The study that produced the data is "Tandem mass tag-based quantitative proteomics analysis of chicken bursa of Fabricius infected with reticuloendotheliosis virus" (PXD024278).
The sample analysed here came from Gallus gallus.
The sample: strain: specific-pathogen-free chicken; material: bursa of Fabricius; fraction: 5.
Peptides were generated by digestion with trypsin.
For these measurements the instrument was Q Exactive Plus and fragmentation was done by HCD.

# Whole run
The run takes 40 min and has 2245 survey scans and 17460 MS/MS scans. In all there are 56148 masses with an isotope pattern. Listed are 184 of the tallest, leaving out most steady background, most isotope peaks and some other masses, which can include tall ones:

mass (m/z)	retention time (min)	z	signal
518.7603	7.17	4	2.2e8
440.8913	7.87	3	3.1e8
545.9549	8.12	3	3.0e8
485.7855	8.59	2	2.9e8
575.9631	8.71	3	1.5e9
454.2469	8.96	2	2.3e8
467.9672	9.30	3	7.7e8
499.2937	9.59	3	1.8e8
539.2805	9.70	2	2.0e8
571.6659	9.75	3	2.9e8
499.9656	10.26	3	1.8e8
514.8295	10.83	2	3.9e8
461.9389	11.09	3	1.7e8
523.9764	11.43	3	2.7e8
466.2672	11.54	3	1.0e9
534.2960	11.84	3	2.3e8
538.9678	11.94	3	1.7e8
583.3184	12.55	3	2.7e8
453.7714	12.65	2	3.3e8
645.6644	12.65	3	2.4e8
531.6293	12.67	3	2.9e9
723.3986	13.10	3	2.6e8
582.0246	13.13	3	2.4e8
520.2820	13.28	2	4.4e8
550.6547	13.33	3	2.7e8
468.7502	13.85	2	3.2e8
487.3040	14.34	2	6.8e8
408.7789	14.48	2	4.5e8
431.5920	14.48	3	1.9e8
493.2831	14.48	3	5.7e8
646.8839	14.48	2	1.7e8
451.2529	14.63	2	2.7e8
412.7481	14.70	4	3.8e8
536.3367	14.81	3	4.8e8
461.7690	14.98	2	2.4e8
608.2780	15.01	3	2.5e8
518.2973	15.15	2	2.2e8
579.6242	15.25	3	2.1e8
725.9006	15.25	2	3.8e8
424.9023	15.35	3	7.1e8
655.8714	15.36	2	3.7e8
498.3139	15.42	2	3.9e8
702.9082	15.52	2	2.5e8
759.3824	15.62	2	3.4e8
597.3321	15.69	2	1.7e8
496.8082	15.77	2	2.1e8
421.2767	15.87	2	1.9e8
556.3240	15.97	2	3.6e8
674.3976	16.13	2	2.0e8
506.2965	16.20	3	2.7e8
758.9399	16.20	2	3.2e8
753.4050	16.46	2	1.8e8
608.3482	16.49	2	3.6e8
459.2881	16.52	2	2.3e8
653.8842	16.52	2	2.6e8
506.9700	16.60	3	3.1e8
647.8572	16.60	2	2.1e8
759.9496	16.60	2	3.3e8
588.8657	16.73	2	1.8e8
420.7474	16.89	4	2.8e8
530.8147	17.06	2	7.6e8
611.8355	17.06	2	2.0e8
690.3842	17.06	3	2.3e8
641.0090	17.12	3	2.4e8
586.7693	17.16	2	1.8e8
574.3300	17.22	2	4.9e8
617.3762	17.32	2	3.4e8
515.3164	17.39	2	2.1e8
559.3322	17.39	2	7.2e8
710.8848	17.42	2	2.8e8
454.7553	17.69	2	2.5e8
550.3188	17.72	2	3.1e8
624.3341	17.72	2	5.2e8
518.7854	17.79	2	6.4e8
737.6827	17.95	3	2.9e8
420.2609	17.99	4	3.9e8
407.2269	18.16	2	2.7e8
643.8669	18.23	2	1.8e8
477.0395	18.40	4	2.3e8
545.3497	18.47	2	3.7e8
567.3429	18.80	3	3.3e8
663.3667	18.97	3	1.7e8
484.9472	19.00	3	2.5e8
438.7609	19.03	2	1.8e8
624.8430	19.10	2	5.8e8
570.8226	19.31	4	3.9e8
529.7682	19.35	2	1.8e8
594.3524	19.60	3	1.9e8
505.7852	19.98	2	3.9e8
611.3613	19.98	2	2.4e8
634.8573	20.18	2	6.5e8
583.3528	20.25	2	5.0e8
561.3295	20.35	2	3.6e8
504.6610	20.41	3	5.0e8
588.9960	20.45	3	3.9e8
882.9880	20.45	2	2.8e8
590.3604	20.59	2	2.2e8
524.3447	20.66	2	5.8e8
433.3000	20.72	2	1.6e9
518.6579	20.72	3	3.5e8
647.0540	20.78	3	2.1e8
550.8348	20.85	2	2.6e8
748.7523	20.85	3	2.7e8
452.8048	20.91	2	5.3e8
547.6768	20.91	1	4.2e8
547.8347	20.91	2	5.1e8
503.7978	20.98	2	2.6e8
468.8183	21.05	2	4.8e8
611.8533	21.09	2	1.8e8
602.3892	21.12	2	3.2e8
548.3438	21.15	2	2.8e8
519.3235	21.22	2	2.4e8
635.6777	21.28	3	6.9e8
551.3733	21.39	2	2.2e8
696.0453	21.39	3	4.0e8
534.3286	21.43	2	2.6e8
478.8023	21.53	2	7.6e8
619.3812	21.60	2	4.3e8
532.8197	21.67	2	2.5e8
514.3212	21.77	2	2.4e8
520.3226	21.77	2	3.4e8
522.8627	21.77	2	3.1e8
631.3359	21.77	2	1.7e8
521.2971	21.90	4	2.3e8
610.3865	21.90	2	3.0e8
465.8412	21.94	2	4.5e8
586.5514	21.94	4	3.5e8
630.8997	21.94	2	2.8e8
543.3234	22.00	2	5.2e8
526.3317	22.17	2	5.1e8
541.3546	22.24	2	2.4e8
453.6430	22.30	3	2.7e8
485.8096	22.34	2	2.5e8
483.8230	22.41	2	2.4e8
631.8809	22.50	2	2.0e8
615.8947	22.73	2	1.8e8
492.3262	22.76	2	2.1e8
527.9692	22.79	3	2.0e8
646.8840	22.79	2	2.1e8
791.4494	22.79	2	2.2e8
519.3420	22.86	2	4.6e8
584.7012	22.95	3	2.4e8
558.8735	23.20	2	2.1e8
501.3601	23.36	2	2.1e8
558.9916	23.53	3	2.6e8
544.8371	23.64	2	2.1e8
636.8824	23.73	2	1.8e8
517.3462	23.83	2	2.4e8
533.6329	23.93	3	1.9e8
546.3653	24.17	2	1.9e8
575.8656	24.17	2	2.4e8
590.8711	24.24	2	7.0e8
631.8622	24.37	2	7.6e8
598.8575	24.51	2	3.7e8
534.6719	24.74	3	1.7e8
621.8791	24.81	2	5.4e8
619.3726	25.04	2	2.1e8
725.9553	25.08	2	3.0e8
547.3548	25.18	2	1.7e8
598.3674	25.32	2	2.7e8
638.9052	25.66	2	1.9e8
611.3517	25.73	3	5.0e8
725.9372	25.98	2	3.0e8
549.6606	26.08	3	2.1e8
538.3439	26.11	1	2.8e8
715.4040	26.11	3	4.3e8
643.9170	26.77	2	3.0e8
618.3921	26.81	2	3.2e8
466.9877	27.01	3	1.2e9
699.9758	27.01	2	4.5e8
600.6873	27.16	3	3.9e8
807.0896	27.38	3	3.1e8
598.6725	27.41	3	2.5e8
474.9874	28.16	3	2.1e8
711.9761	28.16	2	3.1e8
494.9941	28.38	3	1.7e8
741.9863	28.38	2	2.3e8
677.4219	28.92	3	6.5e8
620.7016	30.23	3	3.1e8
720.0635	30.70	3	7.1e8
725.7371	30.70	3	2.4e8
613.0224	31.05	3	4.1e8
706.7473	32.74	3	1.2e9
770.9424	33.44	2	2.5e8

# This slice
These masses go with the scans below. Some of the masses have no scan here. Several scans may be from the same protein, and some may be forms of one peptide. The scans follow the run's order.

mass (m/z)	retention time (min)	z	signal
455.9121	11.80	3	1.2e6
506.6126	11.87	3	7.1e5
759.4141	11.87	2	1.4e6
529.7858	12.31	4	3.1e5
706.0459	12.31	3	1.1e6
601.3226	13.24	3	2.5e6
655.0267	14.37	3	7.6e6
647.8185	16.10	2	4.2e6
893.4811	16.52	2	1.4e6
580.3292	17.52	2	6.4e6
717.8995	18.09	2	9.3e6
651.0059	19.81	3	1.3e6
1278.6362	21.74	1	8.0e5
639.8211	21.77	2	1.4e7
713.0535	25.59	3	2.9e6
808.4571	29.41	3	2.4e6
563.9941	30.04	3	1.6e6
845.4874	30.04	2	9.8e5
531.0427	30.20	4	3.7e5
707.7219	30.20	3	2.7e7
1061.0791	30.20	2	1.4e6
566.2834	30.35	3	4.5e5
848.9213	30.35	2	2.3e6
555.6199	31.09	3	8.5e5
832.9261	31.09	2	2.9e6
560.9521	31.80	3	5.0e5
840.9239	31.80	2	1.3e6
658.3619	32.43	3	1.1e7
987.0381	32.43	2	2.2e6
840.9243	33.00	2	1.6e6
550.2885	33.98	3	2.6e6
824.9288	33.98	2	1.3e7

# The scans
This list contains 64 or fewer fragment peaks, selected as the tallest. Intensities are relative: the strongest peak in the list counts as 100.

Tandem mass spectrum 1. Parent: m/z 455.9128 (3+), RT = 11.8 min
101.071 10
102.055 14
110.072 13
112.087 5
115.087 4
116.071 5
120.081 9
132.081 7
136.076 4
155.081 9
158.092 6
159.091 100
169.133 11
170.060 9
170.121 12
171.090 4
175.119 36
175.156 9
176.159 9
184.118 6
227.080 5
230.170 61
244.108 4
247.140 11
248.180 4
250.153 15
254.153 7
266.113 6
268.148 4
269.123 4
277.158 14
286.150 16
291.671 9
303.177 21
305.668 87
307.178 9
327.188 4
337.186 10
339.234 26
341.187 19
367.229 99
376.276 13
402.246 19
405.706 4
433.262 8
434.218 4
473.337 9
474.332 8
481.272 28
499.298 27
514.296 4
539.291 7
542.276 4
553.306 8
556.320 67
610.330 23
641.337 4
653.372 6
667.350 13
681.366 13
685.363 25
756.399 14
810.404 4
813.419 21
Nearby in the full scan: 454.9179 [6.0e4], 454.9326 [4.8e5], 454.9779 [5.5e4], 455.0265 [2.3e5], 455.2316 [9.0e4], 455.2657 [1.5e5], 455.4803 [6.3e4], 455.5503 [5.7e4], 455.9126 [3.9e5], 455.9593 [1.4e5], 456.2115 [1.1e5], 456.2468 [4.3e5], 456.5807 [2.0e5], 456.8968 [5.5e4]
ID: (tmt)-HWGAEGPVQR
P(correct): 0.99
Annotation:
159.09: imm W
367.23: b1
305.67: b3++
556.32: y5
230.17: intact tag
175.12: y1
499.30: y4
339.23: a1
685.36: y6
610.33: b3
303.18: y2
813.42: y8
341.19: b4++
402.25: y3
286.15: y2-NH3
250.15: y4++
102.06: imm E
277.16: b2++
756.40: y7
667.35: y6-H2O
681.37: b4
110.07: imm H
101.07: imm Q
155.08: internal GP
553.31: b2
539.29: y5-NH3
653.37: a4
158.09: y1-NH3
184.12: b1++
112.09: imm R-NH3
405.71: b5++
810.40: b5
434.22: b6++
244.11: internal WG

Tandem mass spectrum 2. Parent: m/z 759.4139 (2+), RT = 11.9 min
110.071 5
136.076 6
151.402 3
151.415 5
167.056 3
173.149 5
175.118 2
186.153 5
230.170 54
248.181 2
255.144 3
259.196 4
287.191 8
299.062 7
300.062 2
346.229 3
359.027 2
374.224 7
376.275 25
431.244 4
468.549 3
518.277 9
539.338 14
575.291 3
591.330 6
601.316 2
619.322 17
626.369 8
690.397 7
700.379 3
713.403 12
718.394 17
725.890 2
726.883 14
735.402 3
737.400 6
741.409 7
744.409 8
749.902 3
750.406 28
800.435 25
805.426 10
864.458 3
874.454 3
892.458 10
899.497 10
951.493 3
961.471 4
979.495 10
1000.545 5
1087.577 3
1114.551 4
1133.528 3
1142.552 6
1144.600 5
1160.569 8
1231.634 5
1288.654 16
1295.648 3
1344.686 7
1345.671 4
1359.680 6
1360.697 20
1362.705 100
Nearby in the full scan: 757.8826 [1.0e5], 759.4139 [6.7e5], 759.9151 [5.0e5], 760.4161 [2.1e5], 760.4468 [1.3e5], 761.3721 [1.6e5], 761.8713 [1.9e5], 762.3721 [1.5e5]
ID: (tmt)-GSGSTVSSSYK(tmt)
P(correct): 0.99
Annotation:
230.17: intact tag
750.41: p-H2O++
800.44: y5
376.28: y1
718.39: b6
619.32: b5
539.34: y2
713.40: y4
805.43: b7
892.46: b8
899.50: y6
979.50: b9
518.28: b4
626.37: y3
287.19: b1
374.22: b2
690.40: a6
591.33: a5
136.08: imm Y
1142.55: b10
1231.63: y10
1000.55: y7
1144.60: y9
961.47: b9-H2O
431.24: b3
1114.55: a10
259.20: a1
951.49: a9
346.23: a2
1087.58: y8
864.46: a8
874.45: b8-H2O
700.38: b6-H2O
601.32: b5-H2O

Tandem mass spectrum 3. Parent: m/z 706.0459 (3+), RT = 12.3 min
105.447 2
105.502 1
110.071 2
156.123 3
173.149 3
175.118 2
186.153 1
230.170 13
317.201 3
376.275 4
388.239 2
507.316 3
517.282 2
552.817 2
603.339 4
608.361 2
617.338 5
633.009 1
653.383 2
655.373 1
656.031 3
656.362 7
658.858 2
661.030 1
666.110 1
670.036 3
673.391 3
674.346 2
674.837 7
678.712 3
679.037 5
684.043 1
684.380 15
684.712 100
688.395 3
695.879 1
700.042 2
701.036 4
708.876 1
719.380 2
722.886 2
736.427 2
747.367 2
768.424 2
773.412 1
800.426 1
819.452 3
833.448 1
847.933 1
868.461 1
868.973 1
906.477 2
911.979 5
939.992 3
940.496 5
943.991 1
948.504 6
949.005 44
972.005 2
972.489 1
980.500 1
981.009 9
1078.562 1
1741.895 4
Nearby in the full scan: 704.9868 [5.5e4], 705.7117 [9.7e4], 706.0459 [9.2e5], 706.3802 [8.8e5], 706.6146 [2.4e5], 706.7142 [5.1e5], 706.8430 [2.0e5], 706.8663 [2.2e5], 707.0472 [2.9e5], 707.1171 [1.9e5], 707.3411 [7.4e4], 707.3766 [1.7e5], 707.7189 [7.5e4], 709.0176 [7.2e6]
ID: (tmt)-SAETEK(tmt)EM(ox)QTMK(tmt)
P(correct): 0.90
Annotation:
684.71: p-CH4SO+++
230.17: intact tag
948.50: y6-CH4SO
617.34: b7++
376.28: y1
507.32: y2
317.20: b1
517.28: b3
608.36: y3
747.37: b5
736.43: y4
768.42: y9-CH4SO++
552.82: b6++
700.04: p-H2O+++
719.38: a5
388.24: b2
800.43: y9++

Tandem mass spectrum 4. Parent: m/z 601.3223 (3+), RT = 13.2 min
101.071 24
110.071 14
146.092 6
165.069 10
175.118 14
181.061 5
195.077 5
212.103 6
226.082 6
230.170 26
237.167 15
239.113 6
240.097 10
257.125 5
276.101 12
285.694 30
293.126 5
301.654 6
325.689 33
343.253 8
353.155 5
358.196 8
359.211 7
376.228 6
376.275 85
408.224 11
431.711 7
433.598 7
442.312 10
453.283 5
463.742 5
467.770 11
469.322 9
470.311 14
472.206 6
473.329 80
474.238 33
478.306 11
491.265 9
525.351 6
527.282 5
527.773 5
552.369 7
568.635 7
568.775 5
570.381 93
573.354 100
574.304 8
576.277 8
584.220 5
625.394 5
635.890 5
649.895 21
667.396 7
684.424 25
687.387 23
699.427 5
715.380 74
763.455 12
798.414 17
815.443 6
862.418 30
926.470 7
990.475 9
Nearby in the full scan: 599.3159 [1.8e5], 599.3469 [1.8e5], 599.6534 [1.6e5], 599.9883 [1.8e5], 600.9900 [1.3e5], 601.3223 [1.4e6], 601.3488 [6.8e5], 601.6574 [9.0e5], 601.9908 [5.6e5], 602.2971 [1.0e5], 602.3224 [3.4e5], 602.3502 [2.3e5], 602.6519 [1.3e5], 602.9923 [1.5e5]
ID: (tmt)-EDQIM(ox)QQNPPK(tmt)
P(correct): 0.99
Annotation:
570.38: y3
376.28: y1
473.33: y2
715.38: b4
474.24: b2
285.69: y3++
862.42: b5
230.17: intact tag
684.42: y4
101.07: imm Q
687.39: a4
798.41: b5-CH4SO
237.17: y2++
276.10: internal M(ox)Q
990.48: b6
574.30: a3
359.21: b1
552.37: y3-H2O
667.40: y4-NH3
212.10: internal NP
257.13: internal QQ

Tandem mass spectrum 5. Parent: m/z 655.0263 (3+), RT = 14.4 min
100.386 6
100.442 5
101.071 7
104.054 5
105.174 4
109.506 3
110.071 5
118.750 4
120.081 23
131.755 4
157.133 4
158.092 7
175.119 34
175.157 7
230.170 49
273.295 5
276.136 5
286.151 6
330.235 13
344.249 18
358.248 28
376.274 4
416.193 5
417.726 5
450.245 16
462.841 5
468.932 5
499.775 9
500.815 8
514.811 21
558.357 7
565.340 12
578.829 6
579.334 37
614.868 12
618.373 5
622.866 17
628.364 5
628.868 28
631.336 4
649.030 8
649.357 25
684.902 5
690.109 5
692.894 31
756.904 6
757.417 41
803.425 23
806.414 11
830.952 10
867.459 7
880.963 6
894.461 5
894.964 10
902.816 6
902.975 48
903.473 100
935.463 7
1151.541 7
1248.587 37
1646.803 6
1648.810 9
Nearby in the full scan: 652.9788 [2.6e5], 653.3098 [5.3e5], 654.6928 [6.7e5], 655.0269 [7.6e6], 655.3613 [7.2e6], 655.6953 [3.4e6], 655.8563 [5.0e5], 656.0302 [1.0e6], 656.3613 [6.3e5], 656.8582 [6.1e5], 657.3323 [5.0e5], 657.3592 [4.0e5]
ID: (tmt)-QK(tmt)PSEEVQEFQR
P(correct): 0.99
Annotation:
230.17: intact tag
757.42: b9++
1248.59: y10
579.33: b6++
175.12: y1
692.89: b8++
358.25: b2++
628.87: b7++
649.36: p-NH3+++
803.43: y11++
120.08: imm F
514.81: b5++
450.25: y3
330.24: a1
806.41: y6
830.95: b10++
649.03: p-H2O+++
158.09: y1-NH3
101.07: imm Q
1151.54: y9
935.46: y7
286.15: y2-NH3
276.14: internal FQ

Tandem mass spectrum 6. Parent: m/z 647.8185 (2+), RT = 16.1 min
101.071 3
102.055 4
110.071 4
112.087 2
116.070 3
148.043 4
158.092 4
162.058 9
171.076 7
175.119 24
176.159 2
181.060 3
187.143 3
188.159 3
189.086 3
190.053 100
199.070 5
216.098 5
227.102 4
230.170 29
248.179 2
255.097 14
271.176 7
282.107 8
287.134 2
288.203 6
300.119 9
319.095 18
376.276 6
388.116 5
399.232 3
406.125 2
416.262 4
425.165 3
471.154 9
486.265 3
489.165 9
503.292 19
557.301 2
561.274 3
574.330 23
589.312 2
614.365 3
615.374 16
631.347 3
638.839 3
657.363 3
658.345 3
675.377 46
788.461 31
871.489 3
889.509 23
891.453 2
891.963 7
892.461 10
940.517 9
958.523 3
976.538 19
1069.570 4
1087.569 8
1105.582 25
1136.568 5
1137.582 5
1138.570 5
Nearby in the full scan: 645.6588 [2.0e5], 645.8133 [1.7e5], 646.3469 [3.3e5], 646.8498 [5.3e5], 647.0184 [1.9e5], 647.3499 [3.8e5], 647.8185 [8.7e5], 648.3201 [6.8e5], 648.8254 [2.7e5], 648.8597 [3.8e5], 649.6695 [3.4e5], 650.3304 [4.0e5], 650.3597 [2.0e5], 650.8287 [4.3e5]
ID: (ac)-M(ox)ESTLTASQIR
P(correct): 0.99
Annotation:
190.05: b1
675.38: y6
788.46: y7
1105.58: y10
175.12: y1
574.33: y5
889.51: y8
503.29: y4
976.54: y9
319.10: b2
255.10: b2-CH4SO
162.06: a1
489.17: b4-H2O
1087.57: y10-H2O
171.08: internal ST-H2O
271.18: y2-NH3
288.20: y2
388.12: b3-H2O
216.10: internal SQ
416.26: y3
158.09: y1-NH3
102.06: imm E
958.52: y9-H2O
399.23: y3-NH3
657.36: y6-H2O
101.07: imm Q
658.35: y6-NH3
189.09: internal ST
486.27: y4-NH3
406.13: b3
287.13: internal ASQ
112.09: imm R-NH3
557.30: y5-NH3

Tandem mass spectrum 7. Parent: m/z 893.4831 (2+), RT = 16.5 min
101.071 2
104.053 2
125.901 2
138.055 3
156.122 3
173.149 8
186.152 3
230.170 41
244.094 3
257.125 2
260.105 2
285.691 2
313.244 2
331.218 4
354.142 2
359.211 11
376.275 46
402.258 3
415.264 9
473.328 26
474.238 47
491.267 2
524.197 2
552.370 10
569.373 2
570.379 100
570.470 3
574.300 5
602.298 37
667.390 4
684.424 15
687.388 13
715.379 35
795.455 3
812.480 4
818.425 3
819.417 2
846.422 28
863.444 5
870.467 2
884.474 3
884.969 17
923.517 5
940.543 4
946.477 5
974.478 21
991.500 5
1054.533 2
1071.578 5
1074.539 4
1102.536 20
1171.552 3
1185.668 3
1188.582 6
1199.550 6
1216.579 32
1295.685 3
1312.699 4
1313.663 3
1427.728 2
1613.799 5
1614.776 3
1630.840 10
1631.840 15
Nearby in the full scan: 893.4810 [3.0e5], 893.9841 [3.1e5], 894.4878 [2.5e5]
Against scan 4, the neutral mass is about 15.99 Da lighter. The peaks in common include scan 4's b1, b2, b4, y1, y2, y3 and y4. Moved by the same mass: scan 4's b5 to 846.42, b6 to 974.48.
ID: (tmt)-EDQIMQQNPPK(tmt)
P(correct): 0.99
Annotation:
570.38: y3
474.24: b2
376.28: y1
230.17: intact tag
602.30: b3
715.38: b4
1216.58: b8
846.42: b5
473.33: y2
974.48: b6
1102.54: b7
884.97: p-NH3++
684.42: y4
687.39: a4
359.21: b1
552.37: y3-H2O
1188.58: a8
1199.55: b8-NH3
946.48: a6
1071.58: y7
923.52: y6-NH3
574.30: a3
940.54: y6
331.22: a1
667.39: y4-NH3
812.48: y5
1074.54: a7
795.46: y5-NH3
818.43: a5
884.47: p-H2O++
244.09: internal DQ
1295.69: y9-NH3
104.05: imm M
260.11: internal MQ
257.13: internal QQ
101.07: imm Q

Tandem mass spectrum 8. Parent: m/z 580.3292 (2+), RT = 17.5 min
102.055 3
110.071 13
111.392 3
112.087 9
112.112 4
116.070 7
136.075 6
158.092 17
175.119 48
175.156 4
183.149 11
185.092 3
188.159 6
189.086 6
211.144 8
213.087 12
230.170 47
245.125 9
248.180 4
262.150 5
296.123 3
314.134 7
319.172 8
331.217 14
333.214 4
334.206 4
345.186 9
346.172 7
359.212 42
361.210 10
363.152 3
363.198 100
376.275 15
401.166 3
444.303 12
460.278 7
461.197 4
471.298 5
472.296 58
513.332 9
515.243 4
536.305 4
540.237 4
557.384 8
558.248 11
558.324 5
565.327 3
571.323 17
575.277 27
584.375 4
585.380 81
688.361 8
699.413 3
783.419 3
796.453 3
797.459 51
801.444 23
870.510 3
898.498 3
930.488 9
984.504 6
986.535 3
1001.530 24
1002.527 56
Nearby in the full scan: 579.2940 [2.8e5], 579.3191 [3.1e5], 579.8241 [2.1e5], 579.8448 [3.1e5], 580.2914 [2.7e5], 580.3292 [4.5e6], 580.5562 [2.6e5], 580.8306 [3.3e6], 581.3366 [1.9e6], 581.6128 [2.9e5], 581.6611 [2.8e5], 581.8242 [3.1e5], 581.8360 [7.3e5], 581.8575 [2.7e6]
ID: (tmt)-ELIPDTSR
P(correct): 0.99
Annotation:
363.20: y3
585.38: b3
472.30: b2
797.46: b5
175.12: y1
230.17: intact tag
359.21: b1
575.28: y5
801.44: y7
158.09: y1-NH3
571.32: p-H2O++
331.22: a1
213.09: internal PD
444.30: a2
558.25: y5-NH3
183.15: internal IP-CO
112.09: imm R-NH3
345.19: y3-H2O
245.13: y2-NH3
211.14: internal IP
688.36: y6
557.38: a3
314.13: internal PDT
346.17: y3-NH3
189.09: internal TS
262.15: y2
461.20: y4-NH3
185.09: internal PD-CO
296.12: internal PDT-H2O
401.17: internal PDTS
102.06: imm E
898.50: b6
870.51: a6

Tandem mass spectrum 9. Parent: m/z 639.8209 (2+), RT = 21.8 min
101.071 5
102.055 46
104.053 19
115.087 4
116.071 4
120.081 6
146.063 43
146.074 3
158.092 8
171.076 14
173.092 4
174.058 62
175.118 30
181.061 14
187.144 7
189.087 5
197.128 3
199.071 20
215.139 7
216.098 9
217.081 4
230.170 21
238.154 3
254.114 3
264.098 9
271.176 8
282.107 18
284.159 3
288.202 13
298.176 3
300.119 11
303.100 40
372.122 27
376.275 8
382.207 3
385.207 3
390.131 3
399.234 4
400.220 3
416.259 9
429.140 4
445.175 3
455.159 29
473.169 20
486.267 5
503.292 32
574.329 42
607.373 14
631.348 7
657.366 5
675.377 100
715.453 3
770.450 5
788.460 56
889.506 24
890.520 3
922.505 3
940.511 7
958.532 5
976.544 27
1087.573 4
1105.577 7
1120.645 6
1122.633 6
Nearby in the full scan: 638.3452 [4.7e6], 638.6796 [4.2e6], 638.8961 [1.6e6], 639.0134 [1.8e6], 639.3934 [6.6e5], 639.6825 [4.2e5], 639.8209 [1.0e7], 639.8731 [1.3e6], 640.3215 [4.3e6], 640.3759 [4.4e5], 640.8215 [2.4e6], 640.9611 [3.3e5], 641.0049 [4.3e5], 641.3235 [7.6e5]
Against scan 6, the neutral mass is about 16.00 Da lighter. Shared peaks include that scan's y3, y4, y5, y6, y7, y8, y9 and y10. Shifted by that mass: scan 6's b1 to 174.06, b2 to 303.10, b3 to 390.13.
ID: (ac)-MESTLTASQIR
P(correct): 0.99
Annotation:
675.38: y6
174.06: b1
788.46: y7
102.06: imm E
146.06: a1
574.33: y5
303.10: b2
503.29: y4
175.12: y1
372.12: b3-H2O
976.54: y9
889.51: y8
199.07: internal ES-H2O
473.17: b4-H2O
104.05: imm M
171.08: internal ST-H2O
288.20: y2
416.26: y3
216.10: internal SQ
158.09: y1-NH3
271.18: y2-NH3
187.14: internal TL-CO
215.14: internal TL
1105.58: y10
486.27: y4-NH3
189.09: internal ST
657.37: y6-H2O
101.07: imm Q
770.45: y7-H2O
958.53: y9-H2O
217.08: internal ES
1087.57: y10-H2O
399.23: y3-NH3
173.09: internal TA
400.22: internal ASQI
390.13: b3
197.13: internal TL-H2O

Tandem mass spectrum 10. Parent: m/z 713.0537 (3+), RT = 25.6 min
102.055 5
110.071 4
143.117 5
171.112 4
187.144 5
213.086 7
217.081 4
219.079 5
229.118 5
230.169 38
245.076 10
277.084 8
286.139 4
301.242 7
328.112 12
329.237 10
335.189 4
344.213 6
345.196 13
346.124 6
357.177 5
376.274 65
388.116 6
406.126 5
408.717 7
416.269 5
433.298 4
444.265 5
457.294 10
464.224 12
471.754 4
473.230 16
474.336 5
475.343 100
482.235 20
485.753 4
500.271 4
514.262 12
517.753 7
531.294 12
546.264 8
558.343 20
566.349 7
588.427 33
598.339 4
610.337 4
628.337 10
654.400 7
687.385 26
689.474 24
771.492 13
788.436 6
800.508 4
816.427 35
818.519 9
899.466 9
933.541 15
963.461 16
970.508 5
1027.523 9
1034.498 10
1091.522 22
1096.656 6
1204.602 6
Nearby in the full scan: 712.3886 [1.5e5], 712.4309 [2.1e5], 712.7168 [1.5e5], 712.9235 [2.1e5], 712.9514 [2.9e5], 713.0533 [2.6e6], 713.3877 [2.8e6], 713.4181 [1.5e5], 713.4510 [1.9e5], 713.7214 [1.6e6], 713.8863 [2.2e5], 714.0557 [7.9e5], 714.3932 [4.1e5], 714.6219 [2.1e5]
ID: (tmt)-NLTEEM(ox)AGLDETIVK(tmt)
P(correct): 0.99
Annotation:
475.34: y2
376.27: y1
230.17: intact tag
816.43: b5
588.43: y3
687.39: b4
689.47: y4
1091.52: b8
558.34: b3
963.46: b6
933.54: y6
328.11: internal DET-H2O
1034.50: b7
245.08: internal DE
457.29: b2
1027.52: b8-CH4SO
818.52: y5
899.47: b6-CH4SO
277.08: internal EM(ox)
388.12: internal EEM(ox)-H2O
788.44: a5
344.21: b1
346.12: internal DET
1204.60: b9
102.06: imm E
219.08: internal M(ox)A
357.18: internal AGLD
143.12: internal GL-CO
406.13: internal EEM(ox)
229.12: internal LD
286.14: internal GLD
171.11: internal GL
217.08: internal DE-CO
800.51: y5-H2O

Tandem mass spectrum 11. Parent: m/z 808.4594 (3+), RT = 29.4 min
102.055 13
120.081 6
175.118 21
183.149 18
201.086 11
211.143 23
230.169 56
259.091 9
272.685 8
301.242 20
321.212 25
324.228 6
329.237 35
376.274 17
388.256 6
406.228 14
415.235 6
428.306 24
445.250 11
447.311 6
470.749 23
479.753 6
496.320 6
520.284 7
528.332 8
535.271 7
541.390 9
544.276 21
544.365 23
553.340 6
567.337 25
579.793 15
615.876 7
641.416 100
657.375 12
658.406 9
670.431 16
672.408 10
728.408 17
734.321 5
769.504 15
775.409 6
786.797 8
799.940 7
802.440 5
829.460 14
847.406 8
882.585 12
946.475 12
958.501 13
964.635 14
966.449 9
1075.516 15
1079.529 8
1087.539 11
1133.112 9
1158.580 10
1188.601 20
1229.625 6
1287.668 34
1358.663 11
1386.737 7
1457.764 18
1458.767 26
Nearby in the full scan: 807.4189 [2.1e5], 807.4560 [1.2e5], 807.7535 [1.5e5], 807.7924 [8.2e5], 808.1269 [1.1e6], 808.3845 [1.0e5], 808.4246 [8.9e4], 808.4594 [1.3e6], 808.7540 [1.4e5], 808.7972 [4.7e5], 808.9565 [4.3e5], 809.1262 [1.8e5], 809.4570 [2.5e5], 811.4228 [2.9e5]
ID: (tmt)-QGIEATEEAAEVPLLPPAK(tmt) via the M+2 peak
P(correct): 0.99
Annotation:
641.42: y4
230.17: intact tag
321.21: y4++
544.37: y3
728.41: b5
376.27: y1
964.64: y7
829.46: b6
102.06: imm E
958.50: b7
657.38: b4
1358.66: b11
1087.54: b8
1158.58: b9
272.69: y3++
528.33: b3
1229.63: b10
447.31: y2
324.23: internal PLL

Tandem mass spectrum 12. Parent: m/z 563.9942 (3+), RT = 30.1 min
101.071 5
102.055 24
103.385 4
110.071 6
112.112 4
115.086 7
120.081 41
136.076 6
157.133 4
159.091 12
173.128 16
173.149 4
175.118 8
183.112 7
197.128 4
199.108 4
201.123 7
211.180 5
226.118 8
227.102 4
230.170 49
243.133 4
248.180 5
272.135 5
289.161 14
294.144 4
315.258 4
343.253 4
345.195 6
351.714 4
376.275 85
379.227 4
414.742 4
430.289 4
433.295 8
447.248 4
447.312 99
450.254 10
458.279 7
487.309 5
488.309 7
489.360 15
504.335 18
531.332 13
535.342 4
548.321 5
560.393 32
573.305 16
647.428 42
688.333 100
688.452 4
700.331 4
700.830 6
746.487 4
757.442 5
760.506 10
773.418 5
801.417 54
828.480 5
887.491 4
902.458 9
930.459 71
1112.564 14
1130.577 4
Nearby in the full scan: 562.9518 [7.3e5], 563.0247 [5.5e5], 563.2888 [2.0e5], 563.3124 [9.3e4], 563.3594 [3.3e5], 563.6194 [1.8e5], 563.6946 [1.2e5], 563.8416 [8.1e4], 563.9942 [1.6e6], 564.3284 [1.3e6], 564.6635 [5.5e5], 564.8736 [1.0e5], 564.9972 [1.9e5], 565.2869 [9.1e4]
ID: (tmt)-DIDDLELSLAK(tmt)
P(correct): 0.99
Annotation:
688.33: b4
447.31: y2
376.28: y1
930.46: b6
801.42: b5
230.17: intact tag
647.43: y4
560.39: y3
102.06: imm E
173.13: internal LS-CO
573.31: b3
1112.56: b8-H2O
760.51: y5
902.46: a6
201.12: internal LS
183.11: internal LS-H2O
458.28: b2
345.20: b1
773.42: a5
430.29: a2
1130.58: b8
243.13: internal LE

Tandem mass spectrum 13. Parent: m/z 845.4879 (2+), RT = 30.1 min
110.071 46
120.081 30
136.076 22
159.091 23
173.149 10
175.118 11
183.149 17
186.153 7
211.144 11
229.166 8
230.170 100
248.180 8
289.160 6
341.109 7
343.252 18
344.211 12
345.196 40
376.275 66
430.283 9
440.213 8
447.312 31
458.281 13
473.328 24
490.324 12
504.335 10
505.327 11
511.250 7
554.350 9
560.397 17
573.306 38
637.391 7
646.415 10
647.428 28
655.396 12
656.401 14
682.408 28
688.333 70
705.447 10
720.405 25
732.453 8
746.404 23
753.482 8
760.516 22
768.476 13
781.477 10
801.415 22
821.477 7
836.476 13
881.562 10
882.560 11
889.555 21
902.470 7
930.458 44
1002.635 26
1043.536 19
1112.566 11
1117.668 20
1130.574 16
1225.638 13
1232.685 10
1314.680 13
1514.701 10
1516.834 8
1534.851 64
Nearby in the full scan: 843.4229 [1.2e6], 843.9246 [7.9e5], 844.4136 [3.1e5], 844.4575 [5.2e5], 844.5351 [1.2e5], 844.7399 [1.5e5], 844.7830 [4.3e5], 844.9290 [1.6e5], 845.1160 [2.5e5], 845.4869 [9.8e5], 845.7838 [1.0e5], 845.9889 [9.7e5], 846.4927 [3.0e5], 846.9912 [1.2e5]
The same neutral mass as scan 12, at another charge and at about the same time. Recurring here: that scan's b5, b6, b8, y1, y2, y3, y4 and y5.
ID: (tmt)-DIDDLELSLAK(tmt)
P(correct): 0.99
Annotation:
230.17: intact tag
688.33: b4
376.28: y1
930.46: b6
345.20: b1
573.31: b3
447.31: y2
647.43: y4
1002.64: y7
801.42: b5
760.52: y5
889.56: y6
1117.67: y8
1043.54: b7
560.40: y3
1130.57: b8
1225.64: b9-H2O
458.28: b2
1314.68: b10
836.48: p-H2O++
1112.57: b8-H2O
1232.69: y9
430.28: a2
902.47: a6

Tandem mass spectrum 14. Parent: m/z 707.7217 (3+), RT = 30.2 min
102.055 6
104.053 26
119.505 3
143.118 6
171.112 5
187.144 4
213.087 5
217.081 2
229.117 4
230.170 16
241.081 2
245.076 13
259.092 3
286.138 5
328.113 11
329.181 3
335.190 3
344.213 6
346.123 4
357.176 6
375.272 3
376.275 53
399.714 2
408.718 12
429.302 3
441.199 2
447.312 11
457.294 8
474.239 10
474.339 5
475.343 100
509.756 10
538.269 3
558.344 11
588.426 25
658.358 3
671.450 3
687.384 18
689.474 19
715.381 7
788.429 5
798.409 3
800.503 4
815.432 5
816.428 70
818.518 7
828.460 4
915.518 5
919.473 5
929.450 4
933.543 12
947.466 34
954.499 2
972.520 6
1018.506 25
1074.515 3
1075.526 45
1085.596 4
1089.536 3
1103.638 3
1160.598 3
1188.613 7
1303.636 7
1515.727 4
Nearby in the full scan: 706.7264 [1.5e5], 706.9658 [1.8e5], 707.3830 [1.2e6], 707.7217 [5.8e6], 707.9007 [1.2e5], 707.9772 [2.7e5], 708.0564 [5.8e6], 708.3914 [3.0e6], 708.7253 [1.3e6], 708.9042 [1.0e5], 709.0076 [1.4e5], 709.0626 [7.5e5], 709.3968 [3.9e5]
Compared with scan 10, the neutral mass is about 16.00 Da lighter. Shared peaks include scan 10's b4, b5, y1, y2, y3, y4, y5 and y6. Moved by the same mass: that scan's b6 to 947.47, b7 to 1018.51, b8 to 1075.53, b9 to 1188.61.
ID: (tmt)-NLTEEMAGLDETIVK(tmt)
P(correct): 0.99
Annotation:
475.34: y2
816.43: b5
376.28: y1
1075.53: b8
947.47: b6
104.05: imm M
588.43: y3
1018.51: b7
689.47: y4
687.38: b4
230.17: intact tag
245.08: internal DE
933.54: y6
328.11: internal DET-H2O
558.34: b3
457.29: b2
818.52: y5
1303.64: b10
1188.61: b9
102.06: imm E
357.18: internal AGLD
344.21: b1
143.12: internal GL-CO
919.47: a6
171.11: internal GL
788.43: a5
286.14: internal GLD
229.12: internal LD
346.12: internal DET
800.50: y5-H2O
1515.73: b12-H2O
929.45: b6-H2O
259.09: internal EE
1103.64: y8
429.30: a2
217.08: internal DE-CO
241.08: internal EE-H2O

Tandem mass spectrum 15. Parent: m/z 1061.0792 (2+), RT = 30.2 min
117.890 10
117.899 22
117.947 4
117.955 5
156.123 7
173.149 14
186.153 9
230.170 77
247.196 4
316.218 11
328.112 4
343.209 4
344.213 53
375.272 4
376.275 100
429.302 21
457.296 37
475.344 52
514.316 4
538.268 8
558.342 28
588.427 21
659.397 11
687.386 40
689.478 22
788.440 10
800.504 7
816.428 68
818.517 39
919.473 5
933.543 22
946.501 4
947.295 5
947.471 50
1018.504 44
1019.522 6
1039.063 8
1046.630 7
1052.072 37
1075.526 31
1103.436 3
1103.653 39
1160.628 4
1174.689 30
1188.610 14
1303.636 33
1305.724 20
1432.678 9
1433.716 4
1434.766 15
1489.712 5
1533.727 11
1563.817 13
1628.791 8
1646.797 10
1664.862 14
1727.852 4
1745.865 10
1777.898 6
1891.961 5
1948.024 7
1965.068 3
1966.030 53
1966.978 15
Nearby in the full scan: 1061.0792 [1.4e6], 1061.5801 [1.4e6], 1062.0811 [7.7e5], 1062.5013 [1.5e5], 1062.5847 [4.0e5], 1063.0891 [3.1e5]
Same neutral mass as scan 14, at another charge and at about the same time. Shared peaks include that scan's b10, y1, y2, y3, y4, y5, y6 and y8.
ID: (tmt)-NLTEEMAGLDETIVK(tmt)
P(correct): 0.99
Annotation:
376.28: y1
230.17: intact tag
816.43: b5
344.21: b1
475.34: y2
947.47: b6
1018.50: b7
687.39: b4
1103.65: y8
818.52: y5
457.30: b2
1052.07: p-H2O++
1303.64: b10
1075.53: b8
1174.69: y9
558.34: b3
689.48: y4
933.54: y6
429.30: a2
588.43: y3
1305.72: y10
1434.77: y11
1664.86: y13
1188.61: b9
1563.82: y12
316.22: a1
1533.73: b12
1745.87: b14
1646.80: b13
1432.68: b11
1628.79: b13-H2O
800.50: y5-H2O
1046.63: y7
919.47: a6

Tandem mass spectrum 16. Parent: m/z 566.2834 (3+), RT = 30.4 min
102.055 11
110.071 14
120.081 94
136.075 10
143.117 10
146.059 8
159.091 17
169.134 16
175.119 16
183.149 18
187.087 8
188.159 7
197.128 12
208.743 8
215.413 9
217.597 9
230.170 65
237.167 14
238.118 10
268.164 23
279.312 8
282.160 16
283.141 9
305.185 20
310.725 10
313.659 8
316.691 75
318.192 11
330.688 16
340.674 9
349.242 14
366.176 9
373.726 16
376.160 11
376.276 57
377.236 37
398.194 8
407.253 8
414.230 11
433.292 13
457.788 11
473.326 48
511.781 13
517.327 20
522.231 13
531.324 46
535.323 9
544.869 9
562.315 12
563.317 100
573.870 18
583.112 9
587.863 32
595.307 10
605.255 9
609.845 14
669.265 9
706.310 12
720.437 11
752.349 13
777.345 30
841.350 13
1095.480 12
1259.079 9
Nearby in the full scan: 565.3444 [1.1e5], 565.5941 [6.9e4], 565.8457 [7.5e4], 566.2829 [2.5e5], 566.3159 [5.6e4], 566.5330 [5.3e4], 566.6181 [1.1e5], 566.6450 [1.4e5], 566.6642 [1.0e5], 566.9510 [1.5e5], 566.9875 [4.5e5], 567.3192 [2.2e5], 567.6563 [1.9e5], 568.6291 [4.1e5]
ID: (tmt)-FWPPVATM(ox)EW(diox)R
P(correct): 0.90
Annotation:
563.32: b2
120.08: imm F
230.17: intact tag
377.24: b1
268.16: internal PVA
159.09: imm W
175.12: y1
349.24: a1
522.23: y3
841.35: y6
706.31: y5-CH4SO
102.06: imm E
376.16: y2-NH3
669.27: y4
535.32: a2

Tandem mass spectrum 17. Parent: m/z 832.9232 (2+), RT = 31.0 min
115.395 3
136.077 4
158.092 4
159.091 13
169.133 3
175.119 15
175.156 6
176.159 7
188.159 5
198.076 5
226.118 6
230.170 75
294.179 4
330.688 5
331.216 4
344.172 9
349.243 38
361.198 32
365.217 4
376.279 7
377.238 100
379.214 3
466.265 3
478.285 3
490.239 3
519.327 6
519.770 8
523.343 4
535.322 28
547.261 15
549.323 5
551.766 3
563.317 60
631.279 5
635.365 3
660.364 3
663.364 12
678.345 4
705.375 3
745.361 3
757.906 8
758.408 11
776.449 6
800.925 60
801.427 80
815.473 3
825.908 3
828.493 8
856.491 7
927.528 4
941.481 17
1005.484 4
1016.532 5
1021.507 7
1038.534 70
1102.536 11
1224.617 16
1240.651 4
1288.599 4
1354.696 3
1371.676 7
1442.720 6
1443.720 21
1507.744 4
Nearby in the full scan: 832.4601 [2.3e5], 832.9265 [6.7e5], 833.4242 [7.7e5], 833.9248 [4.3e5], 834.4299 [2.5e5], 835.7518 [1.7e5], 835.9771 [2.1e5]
Compared with scan 16, this peptide measures about 32.00 Da lighter. Shared peaks include scan 16's b1, b2 and y1. Shifted by that mass: scan 16's y3 to 490.24.
ID: (tmt)-FWPPVATM(ox)EWR
P(correct): 0.99
Annotation:
377.24: b1
801.43: p-CH4SO++ 13C
230.17: intact tag
1038.53: y9-CH4SO
800.93: p-CH4SO++
563.32: b2
349.24: a1
361.20: y2
535.32: a2
941.48: y8-CH4SO
1224.62: y10-CH4SO
175.12: y1
159.09: imm W
1102.54: y9
344.17: y2-NH3
828.49: a5
519.77: y9-CH4SO++
856.49: b5
927.53: b6
294.18: internal PPV
1240.65: b9-CH4SO
158.09: y1-NH3
365.22: internal PPVA
1005.48: y8
745.36: y6-CH4SO
660.36: b3
466.27: internal PPVAT
490.24: y3
551.77: y9++

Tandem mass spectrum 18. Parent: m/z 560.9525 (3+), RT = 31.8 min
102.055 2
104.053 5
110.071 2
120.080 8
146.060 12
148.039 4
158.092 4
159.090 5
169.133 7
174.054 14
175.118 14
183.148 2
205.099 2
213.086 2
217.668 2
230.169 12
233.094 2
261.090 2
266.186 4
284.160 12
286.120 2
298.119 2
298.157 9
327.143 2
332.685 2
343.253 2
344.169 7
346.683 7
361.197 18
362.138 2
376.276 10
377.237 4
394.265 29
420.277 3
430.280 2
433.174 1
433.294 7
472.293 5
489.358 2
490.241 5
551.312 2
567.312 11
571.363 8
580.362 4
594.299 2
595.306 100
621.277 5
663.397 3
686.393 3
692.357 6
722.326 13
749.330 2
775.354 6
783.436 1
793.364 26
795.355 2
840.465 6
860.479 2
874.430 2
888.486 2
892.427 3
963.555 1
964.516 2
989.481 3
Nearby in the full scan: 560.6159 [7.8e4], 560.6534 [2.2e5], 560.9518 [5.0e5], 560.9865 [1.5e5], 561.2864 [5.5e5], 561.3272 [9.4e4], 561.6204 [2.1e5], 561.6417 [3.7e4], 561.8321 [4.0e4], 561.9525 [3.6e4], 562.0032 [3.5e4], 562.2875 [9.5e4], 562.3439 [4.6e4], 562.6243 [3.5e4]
Against scan 17, this peptide measures about 16.00 Da heavier. Shared peaks include that scan's b1, y1, y2 and y3.
ID: (tmt)-FW(diox)PPVATMEWR
P(correct): 0.90
Annotation:
595.31: b2
793.36: y6
361.20: y2
175.12: y1
722.33: y5
230.17: intact tag
567.31: a2
120.08: imm F
344.17: y2-NH3
775.35: y6-H2O
692.36: b3
490.24: y3
621.28: y4
159.09: imm W
104.05: imm M
158.09: y1-NH3
377.24: b1
892.43: y7
989.48: y8
205.10: internal TM-CO
233.09: internal TM
888.49: b5
261.09: internal ME
362.14: internal TME
102.06: imm E
860.48: a5
433.17: internal ATME

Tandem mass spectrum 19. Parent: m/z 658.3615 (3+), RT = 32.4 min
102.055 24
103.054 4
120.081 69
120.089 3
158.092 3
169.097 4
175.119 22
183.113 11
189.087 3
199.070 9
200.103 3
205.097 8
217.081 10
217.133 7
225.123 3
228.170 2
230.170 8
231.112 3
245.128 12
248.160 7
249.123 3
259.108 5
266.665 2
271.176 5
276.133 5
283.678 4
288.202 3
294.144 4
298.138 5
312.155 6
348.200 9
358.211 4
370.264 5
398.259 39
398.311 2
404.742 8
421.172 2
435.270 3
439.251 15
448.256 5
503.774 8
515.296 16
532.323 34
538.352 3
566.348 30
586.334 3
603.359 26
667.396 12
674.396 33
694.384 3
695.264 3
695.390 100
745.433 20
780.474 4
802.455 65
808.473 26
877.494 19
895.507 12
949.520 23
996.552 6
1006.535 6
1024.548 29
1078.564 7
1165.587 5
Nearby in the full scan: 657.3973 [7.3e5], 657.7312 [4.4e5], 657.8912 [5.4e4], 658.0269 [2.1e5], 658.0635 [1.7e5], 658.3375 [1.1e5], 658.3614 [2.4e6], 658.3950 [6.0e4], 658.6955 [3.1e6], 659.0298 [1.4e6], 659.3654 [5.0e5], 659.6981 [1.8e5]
ID: (tmt)-PAPAELSEFGAAAPFLR
P(correct): 0.99
Annotation:
695.39: b5
120.08: imm F
802.46: y8
398.26: b2
532.32: y4
674.40: y6
566.35: b4
1024.55: b8
603.36: y5
808.47: b6
102.06: imm E
949.52: y9
175.12: y1
745.43: y7
877.49: b7-H2O
515.30: y4-NH3
895.51: b7
667.40: a5
245.13: internal PF
217.08: internal SE
199.07: internal SE-H2O
205.10: internal FG
230.17: intact tag
217.13: internal PF-CO
1078.56: y10
996.55: a8
1006.54: b8-H2O
276.13: internal FGA
370.26: a2
298.14: internal PAE
271.18: y2-NH3
1165.59: y11
169.10: internal AP
780.47: a6
358.21: internal PFL
538.35: a4
435.27: y3
288.20: y2
586.33: y5-NH3
158.09: y1-NH3
200.10: internal GAA
189.09: internal SE-CO
421.17: internal SEFG
266.67: y4++

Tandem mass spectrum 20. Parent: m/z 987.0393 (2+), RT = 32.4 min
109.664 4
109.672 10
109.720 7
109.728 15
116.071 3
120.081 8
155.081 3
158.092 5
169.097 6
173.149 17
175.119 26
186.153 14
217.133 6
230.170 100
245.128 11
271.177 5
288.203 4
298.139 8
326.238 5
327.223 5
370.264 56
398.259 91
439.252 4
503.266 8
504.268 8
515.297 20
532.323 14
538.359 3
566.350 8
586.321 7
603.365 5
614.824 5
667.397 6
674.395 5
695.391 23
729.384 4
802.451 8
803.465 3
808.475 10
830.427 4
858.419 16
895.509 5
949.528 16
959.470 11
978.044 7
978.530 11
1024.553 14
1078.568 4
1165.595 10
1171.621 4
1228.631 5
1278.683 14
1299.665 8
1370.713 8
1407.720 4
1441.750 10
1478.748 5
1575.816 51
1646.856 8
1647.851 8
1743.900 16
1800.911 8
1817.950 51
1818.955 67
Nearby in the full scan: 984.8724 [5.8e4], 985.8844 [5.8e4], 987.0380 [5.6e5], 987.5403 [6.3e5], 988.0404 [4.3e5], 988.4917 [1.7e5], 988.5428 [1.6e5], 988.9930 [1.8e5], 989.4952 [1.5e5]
Same neutral mass as scan 19, in a different charge state and at about the same time. Shared peaks include scan 19's y2, y4, y5, y6, y8, y9, y10 and y11.
ID: (tmt)-PAPAELSEFGAAAPFLR
P(correct): 0.99
Annotation:
230.17: intact tag
398.26: b2
370.26: a2
1575.82: y15
175.12: y1
695.39: b5
515.30: y4-NH3
949.53: y9
1278.68: y12
1024.55: b8
532.32: y4
245.13: internal PF
978.53: p-NH3++
1165.60: y11
1441.75: b13
808.48: b6
1647.85: y16 13C
1370.71: b12
1299.67: b11
298.14: internal PAE
802.45: y8
566.35: b4
120.08: imm F
1646.86: y16
667.40: a5
217.13: internal PF-CO
169.10: internal AP
271.18: y2-NH3
1478.75: y14
327.22: b1
895.51: b7
158.09: y1-NH3
603.37: y5
674.40: y6
1228.63: b10
1171.62: b9
1407.72: y13
1078.57: y10
288.20: y2

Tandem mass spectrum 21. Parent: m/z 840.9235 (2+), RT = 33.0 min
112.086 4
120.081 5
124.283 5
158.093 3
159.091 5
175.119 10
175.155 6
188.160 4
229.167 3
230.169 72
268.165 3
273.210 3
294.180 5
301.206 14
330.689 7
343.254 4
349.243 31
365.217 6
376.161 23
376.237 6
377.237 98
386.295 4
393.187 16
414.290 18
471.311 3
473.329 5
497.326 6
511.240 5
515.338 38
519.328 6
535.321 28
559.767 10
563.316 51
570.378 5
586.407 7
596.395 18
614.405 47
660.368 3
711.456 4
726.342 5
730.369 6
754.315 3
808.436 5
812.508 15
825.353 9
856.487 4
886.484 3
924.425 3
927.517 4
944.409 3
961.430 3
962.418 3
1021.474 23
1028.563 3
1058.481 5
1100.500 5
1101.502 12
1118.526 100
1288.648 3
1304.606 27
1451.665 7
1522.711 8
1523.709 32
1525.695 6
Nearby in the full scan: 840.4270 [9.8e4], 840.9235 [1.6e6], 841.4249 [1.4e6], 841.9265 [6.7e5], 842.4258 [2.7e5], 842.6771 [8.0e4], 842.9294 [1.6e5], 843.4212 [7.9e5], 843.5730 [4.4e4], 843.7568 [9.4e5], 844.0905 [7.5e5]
Against scan 16, the neutral mass is about 16.00 Da lighter. Shared peaks include that scan's b1, b2 and y1. Shifted by that mass: scan 16's y6 to 825.35.
ID: (tmt)-FWPPVATMEW(diox)R
P(correct): 0.90
Annotation:
1118.53: y9
377.24: b1
230.17: intact tag
563.32: b2
349.24: a1
535.32: a2
1304.61: y10
1021.47: y8
376.16: y2-NH3
393.19: y2
1101.50: y9-NH3
559.77: y9++
175.12: y1
825.35: y6
365.22: internal PPVA
159.09: imm W
294.18: internal PPV
120.08: imm F
511.24: y8++
856.49: b5
927.52: b6
112.09: imm R-NH3
1288.65: b9
754.32: y5
660.37: b3
924.43: y7
158.09: y1-NH3
268.17: internal PVA

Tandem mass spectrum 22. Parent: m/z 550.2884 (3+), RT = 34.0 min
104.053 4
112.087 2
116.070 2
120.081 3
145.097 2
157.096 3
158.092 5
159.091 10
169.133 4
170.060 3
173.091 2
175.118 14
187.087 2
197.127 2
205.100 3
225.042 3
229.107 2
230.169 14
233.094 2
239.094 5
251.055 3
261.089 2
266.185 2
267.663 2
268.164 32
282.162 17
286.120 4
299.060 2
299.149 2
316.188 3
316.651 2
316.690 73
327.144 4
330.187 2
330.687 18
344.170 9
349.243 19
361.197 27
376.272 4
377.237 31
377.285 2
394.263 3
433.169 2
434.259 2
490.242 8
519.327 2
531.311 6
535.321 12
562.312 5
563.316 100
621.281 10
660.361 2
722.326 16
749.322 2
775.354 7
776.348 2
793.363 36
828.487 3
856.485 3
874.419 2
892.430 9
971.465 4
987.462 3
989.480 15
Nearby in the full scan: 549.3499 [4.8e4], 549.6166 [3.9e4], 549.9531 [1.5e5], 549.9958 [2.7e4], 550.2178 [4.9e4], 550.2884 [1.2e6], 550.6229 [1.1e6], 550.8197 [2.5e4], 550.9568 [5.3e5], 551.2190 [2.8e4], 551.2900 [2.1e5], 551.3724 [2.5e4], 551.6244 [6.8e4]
Compared with scan 17, this peptide measures about 15.99 Da lighter. Recurring here: that scan's b1, b2, b3, b5, y1, y2 and y3. Shifted by that mass: scan 17's y8 to 989.48.
ID: (tmt)-FWPPVATMEWR
P(correct): 0.99
Annotation:
563.32: b2
793.36: y6
268.16: internal PVA
377.24: b1
361.20: y2
349.24: a1
722.33: y5
989.48: y8
230.17: intact tag
175.12: y1
535.32: a2
621.28: y4
159.09: imm W
344.17: y2-NH3
892.43: y7
490.24: y3
775.35: y6-H2O
158.09: y1-NH3
104.05: imm M
169.13: internal PV-CO
971.47: y8-H2O
856.49: b5
120.08: imm F
205.10: internal TM-CO
173.09: internal AT
112.09: imm R-NH3
660.36: b3
197.13: internal PV
874.42: y7-H2O
261.09: internal ME
233.09: internal TM
145.10: internal AT-CO

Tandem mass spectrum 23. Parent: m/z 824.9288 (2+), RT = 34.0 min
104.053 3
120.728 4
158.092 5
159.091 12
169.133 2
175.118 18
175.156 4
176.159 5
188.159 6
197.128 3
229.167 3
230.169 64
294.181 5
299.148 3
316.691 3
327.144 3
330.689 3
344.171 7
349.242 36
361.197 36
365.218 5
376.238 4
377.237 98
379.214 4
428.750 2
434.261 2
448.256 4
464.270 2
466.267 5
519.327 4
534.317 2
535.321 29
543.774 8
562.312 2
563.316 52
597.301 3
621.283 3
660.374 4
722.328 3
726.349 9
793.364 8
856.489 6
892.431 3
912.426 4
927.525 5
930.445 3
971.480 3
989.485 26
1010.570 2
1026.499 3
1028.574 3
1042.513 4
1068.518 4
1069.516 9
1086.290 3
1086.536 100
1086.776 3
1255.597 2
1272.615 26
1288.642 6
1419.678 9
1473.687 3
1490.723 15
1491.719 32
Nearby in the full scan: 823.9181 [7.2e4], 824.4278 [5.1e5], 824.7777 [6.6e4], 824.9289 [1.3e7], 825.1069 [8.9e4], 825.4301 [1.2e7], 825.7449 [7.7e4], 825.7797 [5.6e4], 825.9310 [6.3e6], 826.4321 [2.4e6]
Same neutral mass as scan 22, in a different charge state and at about the same time. Recurring here: that scan's b5, y1, y2, y4, y5, y6, y7 and y8.
ID: (tmt)-FWPPVATMEWR
P(correct): 0.99
Annotation:
1086.54: y9
377.24: b1
230.17: intact tag
563.32: b2
349.24: a1
361.20: y2
535.32: a2
989.49: y8
1272.62: y10
175.12: y1
159.09: imm W
1069.52: y9-NH3
543.77: y9++
793.36: y6
344.17: y2-NH3
856.49: b5
927.53: b6
365.22: internal PPVA
158.09: y1-NH3
294.18: internal PPV
466.27: internal PPVAT
1068.52: y9-H2O
660.37: b3
621.28: y4
597.30: internal PPVATM
1028.57: b7
971.48: y8-H2O
197.13: internal PV
892.43: y7
104.05: imm M
722.33: y5
1010.57: b7-H2O
169.13: internal PV-CO
1255.60: y10-NH3

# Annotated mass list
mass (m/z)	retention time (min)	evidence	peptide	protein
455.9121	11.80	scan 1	(tmt)-HWGAEGPVQR	B-LA
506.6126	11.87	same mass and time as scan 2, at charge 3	(tmt)-GSGSTVSSSYK(tmt)	NEFM
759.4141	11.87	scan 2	(tmt)-GSGSTVSSSYK(tmt)	NEFM
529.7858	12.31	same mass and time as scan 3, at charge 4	(tmt)-SAETEK(tmt)EM(ox)QTMK(tmt)	MYO7L2
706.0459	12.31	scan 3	(tmt)-SAETEK(tmt)EM(ox)QTMK(tmt)	MYO7L2
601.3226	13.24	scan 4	(tmt)-EDQIM(ox)QQNPPK(tmt)	MYO7L2
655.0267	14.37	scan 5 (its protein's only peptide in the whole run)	(tmt)-QK(tmt)PSEEVQEFQR	PIK3CG (rests on one peptide)
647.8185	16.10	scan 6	(ac)-M(ox)ESTLTASQIR	AARS1
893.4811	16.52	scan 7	(tmt)-EDQIMQQNPPK(tmt)	MYO7L2
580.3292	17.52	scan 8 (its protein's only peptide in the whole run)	(tmt)-ELIPDTSR	NCBP3 (rests on one peptide)
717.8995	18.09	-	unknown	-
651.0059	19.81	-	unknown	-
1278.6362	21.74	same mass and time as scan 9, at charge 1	(ac)-MESTLTASQIR	AARS1
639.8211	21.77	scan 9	(ac)-MESTLTASQIR	AARS1
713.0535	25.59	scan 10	(tmt)-NLTEEM(ox)AGLDETIVK(tmt)	MYO7L2
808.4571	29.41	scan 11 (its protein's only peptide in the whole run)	(tmt)-QGIEATEEAAEVPLLPPAK(tmt) via the M+2 peak	CDCA8 (rests on one peptide)
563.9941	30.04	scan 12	(tmt)-DIDDLELSLAK(tmt)	MYO7L2
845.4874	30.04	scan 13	(tmt)-DIDDLELSLAK(tmt)	MYO7L2
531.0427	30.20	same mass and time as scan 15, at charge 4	(tmt)-NLTEEMAGLDETIVK(tmt)	MYO7L2
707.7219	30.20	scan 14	(tmt)-NLTEEMAGLDETIVK(tmt)	MYO7L2
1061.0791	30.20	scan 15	(tmt)-NLTEEMAGLDETIVK(tmt)	MYO7L2
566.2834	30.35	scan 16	(tmt)-FWPPVATM(ox)EW(diox)R	B-LA
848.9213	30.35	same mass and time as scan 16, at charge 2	(tmt)-FWPPVATM(ox)EW(diox)R	B-LA
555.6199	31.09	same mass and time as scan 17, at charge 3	(tmt)-FWPPVATM(ox)EWR	B-LA
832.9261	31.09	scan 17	(tmt)-FWPPVATM(ox)EWR	B-LA
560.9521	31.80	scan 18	(tmt)-FW(diox)PPVATMEWR	B-LA
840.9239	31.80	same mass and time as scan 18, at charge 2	(tmt)-FW(diox)PPVATMEWR	B-LA
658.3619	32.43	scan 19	(tmt)-PAPAELSEFGAAAPFLR	MYO7L2
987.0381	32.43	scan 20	(tmt)-PAPAELSEFGAAAPFLR	MYO7L2
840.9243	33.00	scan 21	(tmt)-FWPPVATMEW(diox)R	B-LA
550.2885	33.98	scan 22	(tmt)-FWPPVATMEWR	B-LA
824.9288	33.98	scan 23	(tmt)-FWPPVATMEWR	B-LA

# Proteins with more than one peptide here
- Scans 1, 16, 17, 18, 21, 22 and 23: 2 peptides of MHC class II antigen alpha (B-LA, E9M255). These scans cover residues 138-148 and 193-202 of its 255 residues.
- Scans 3, 4, 7, 10, 12, 13, 14, 15, 19 and 20: 5 peptides of Myosin-7 (MYO7L2, A0A8V0X3G2). These scans cover residues 2-18, 74-84, 844-855, 955-965 and 979-993 of its 1972 residues.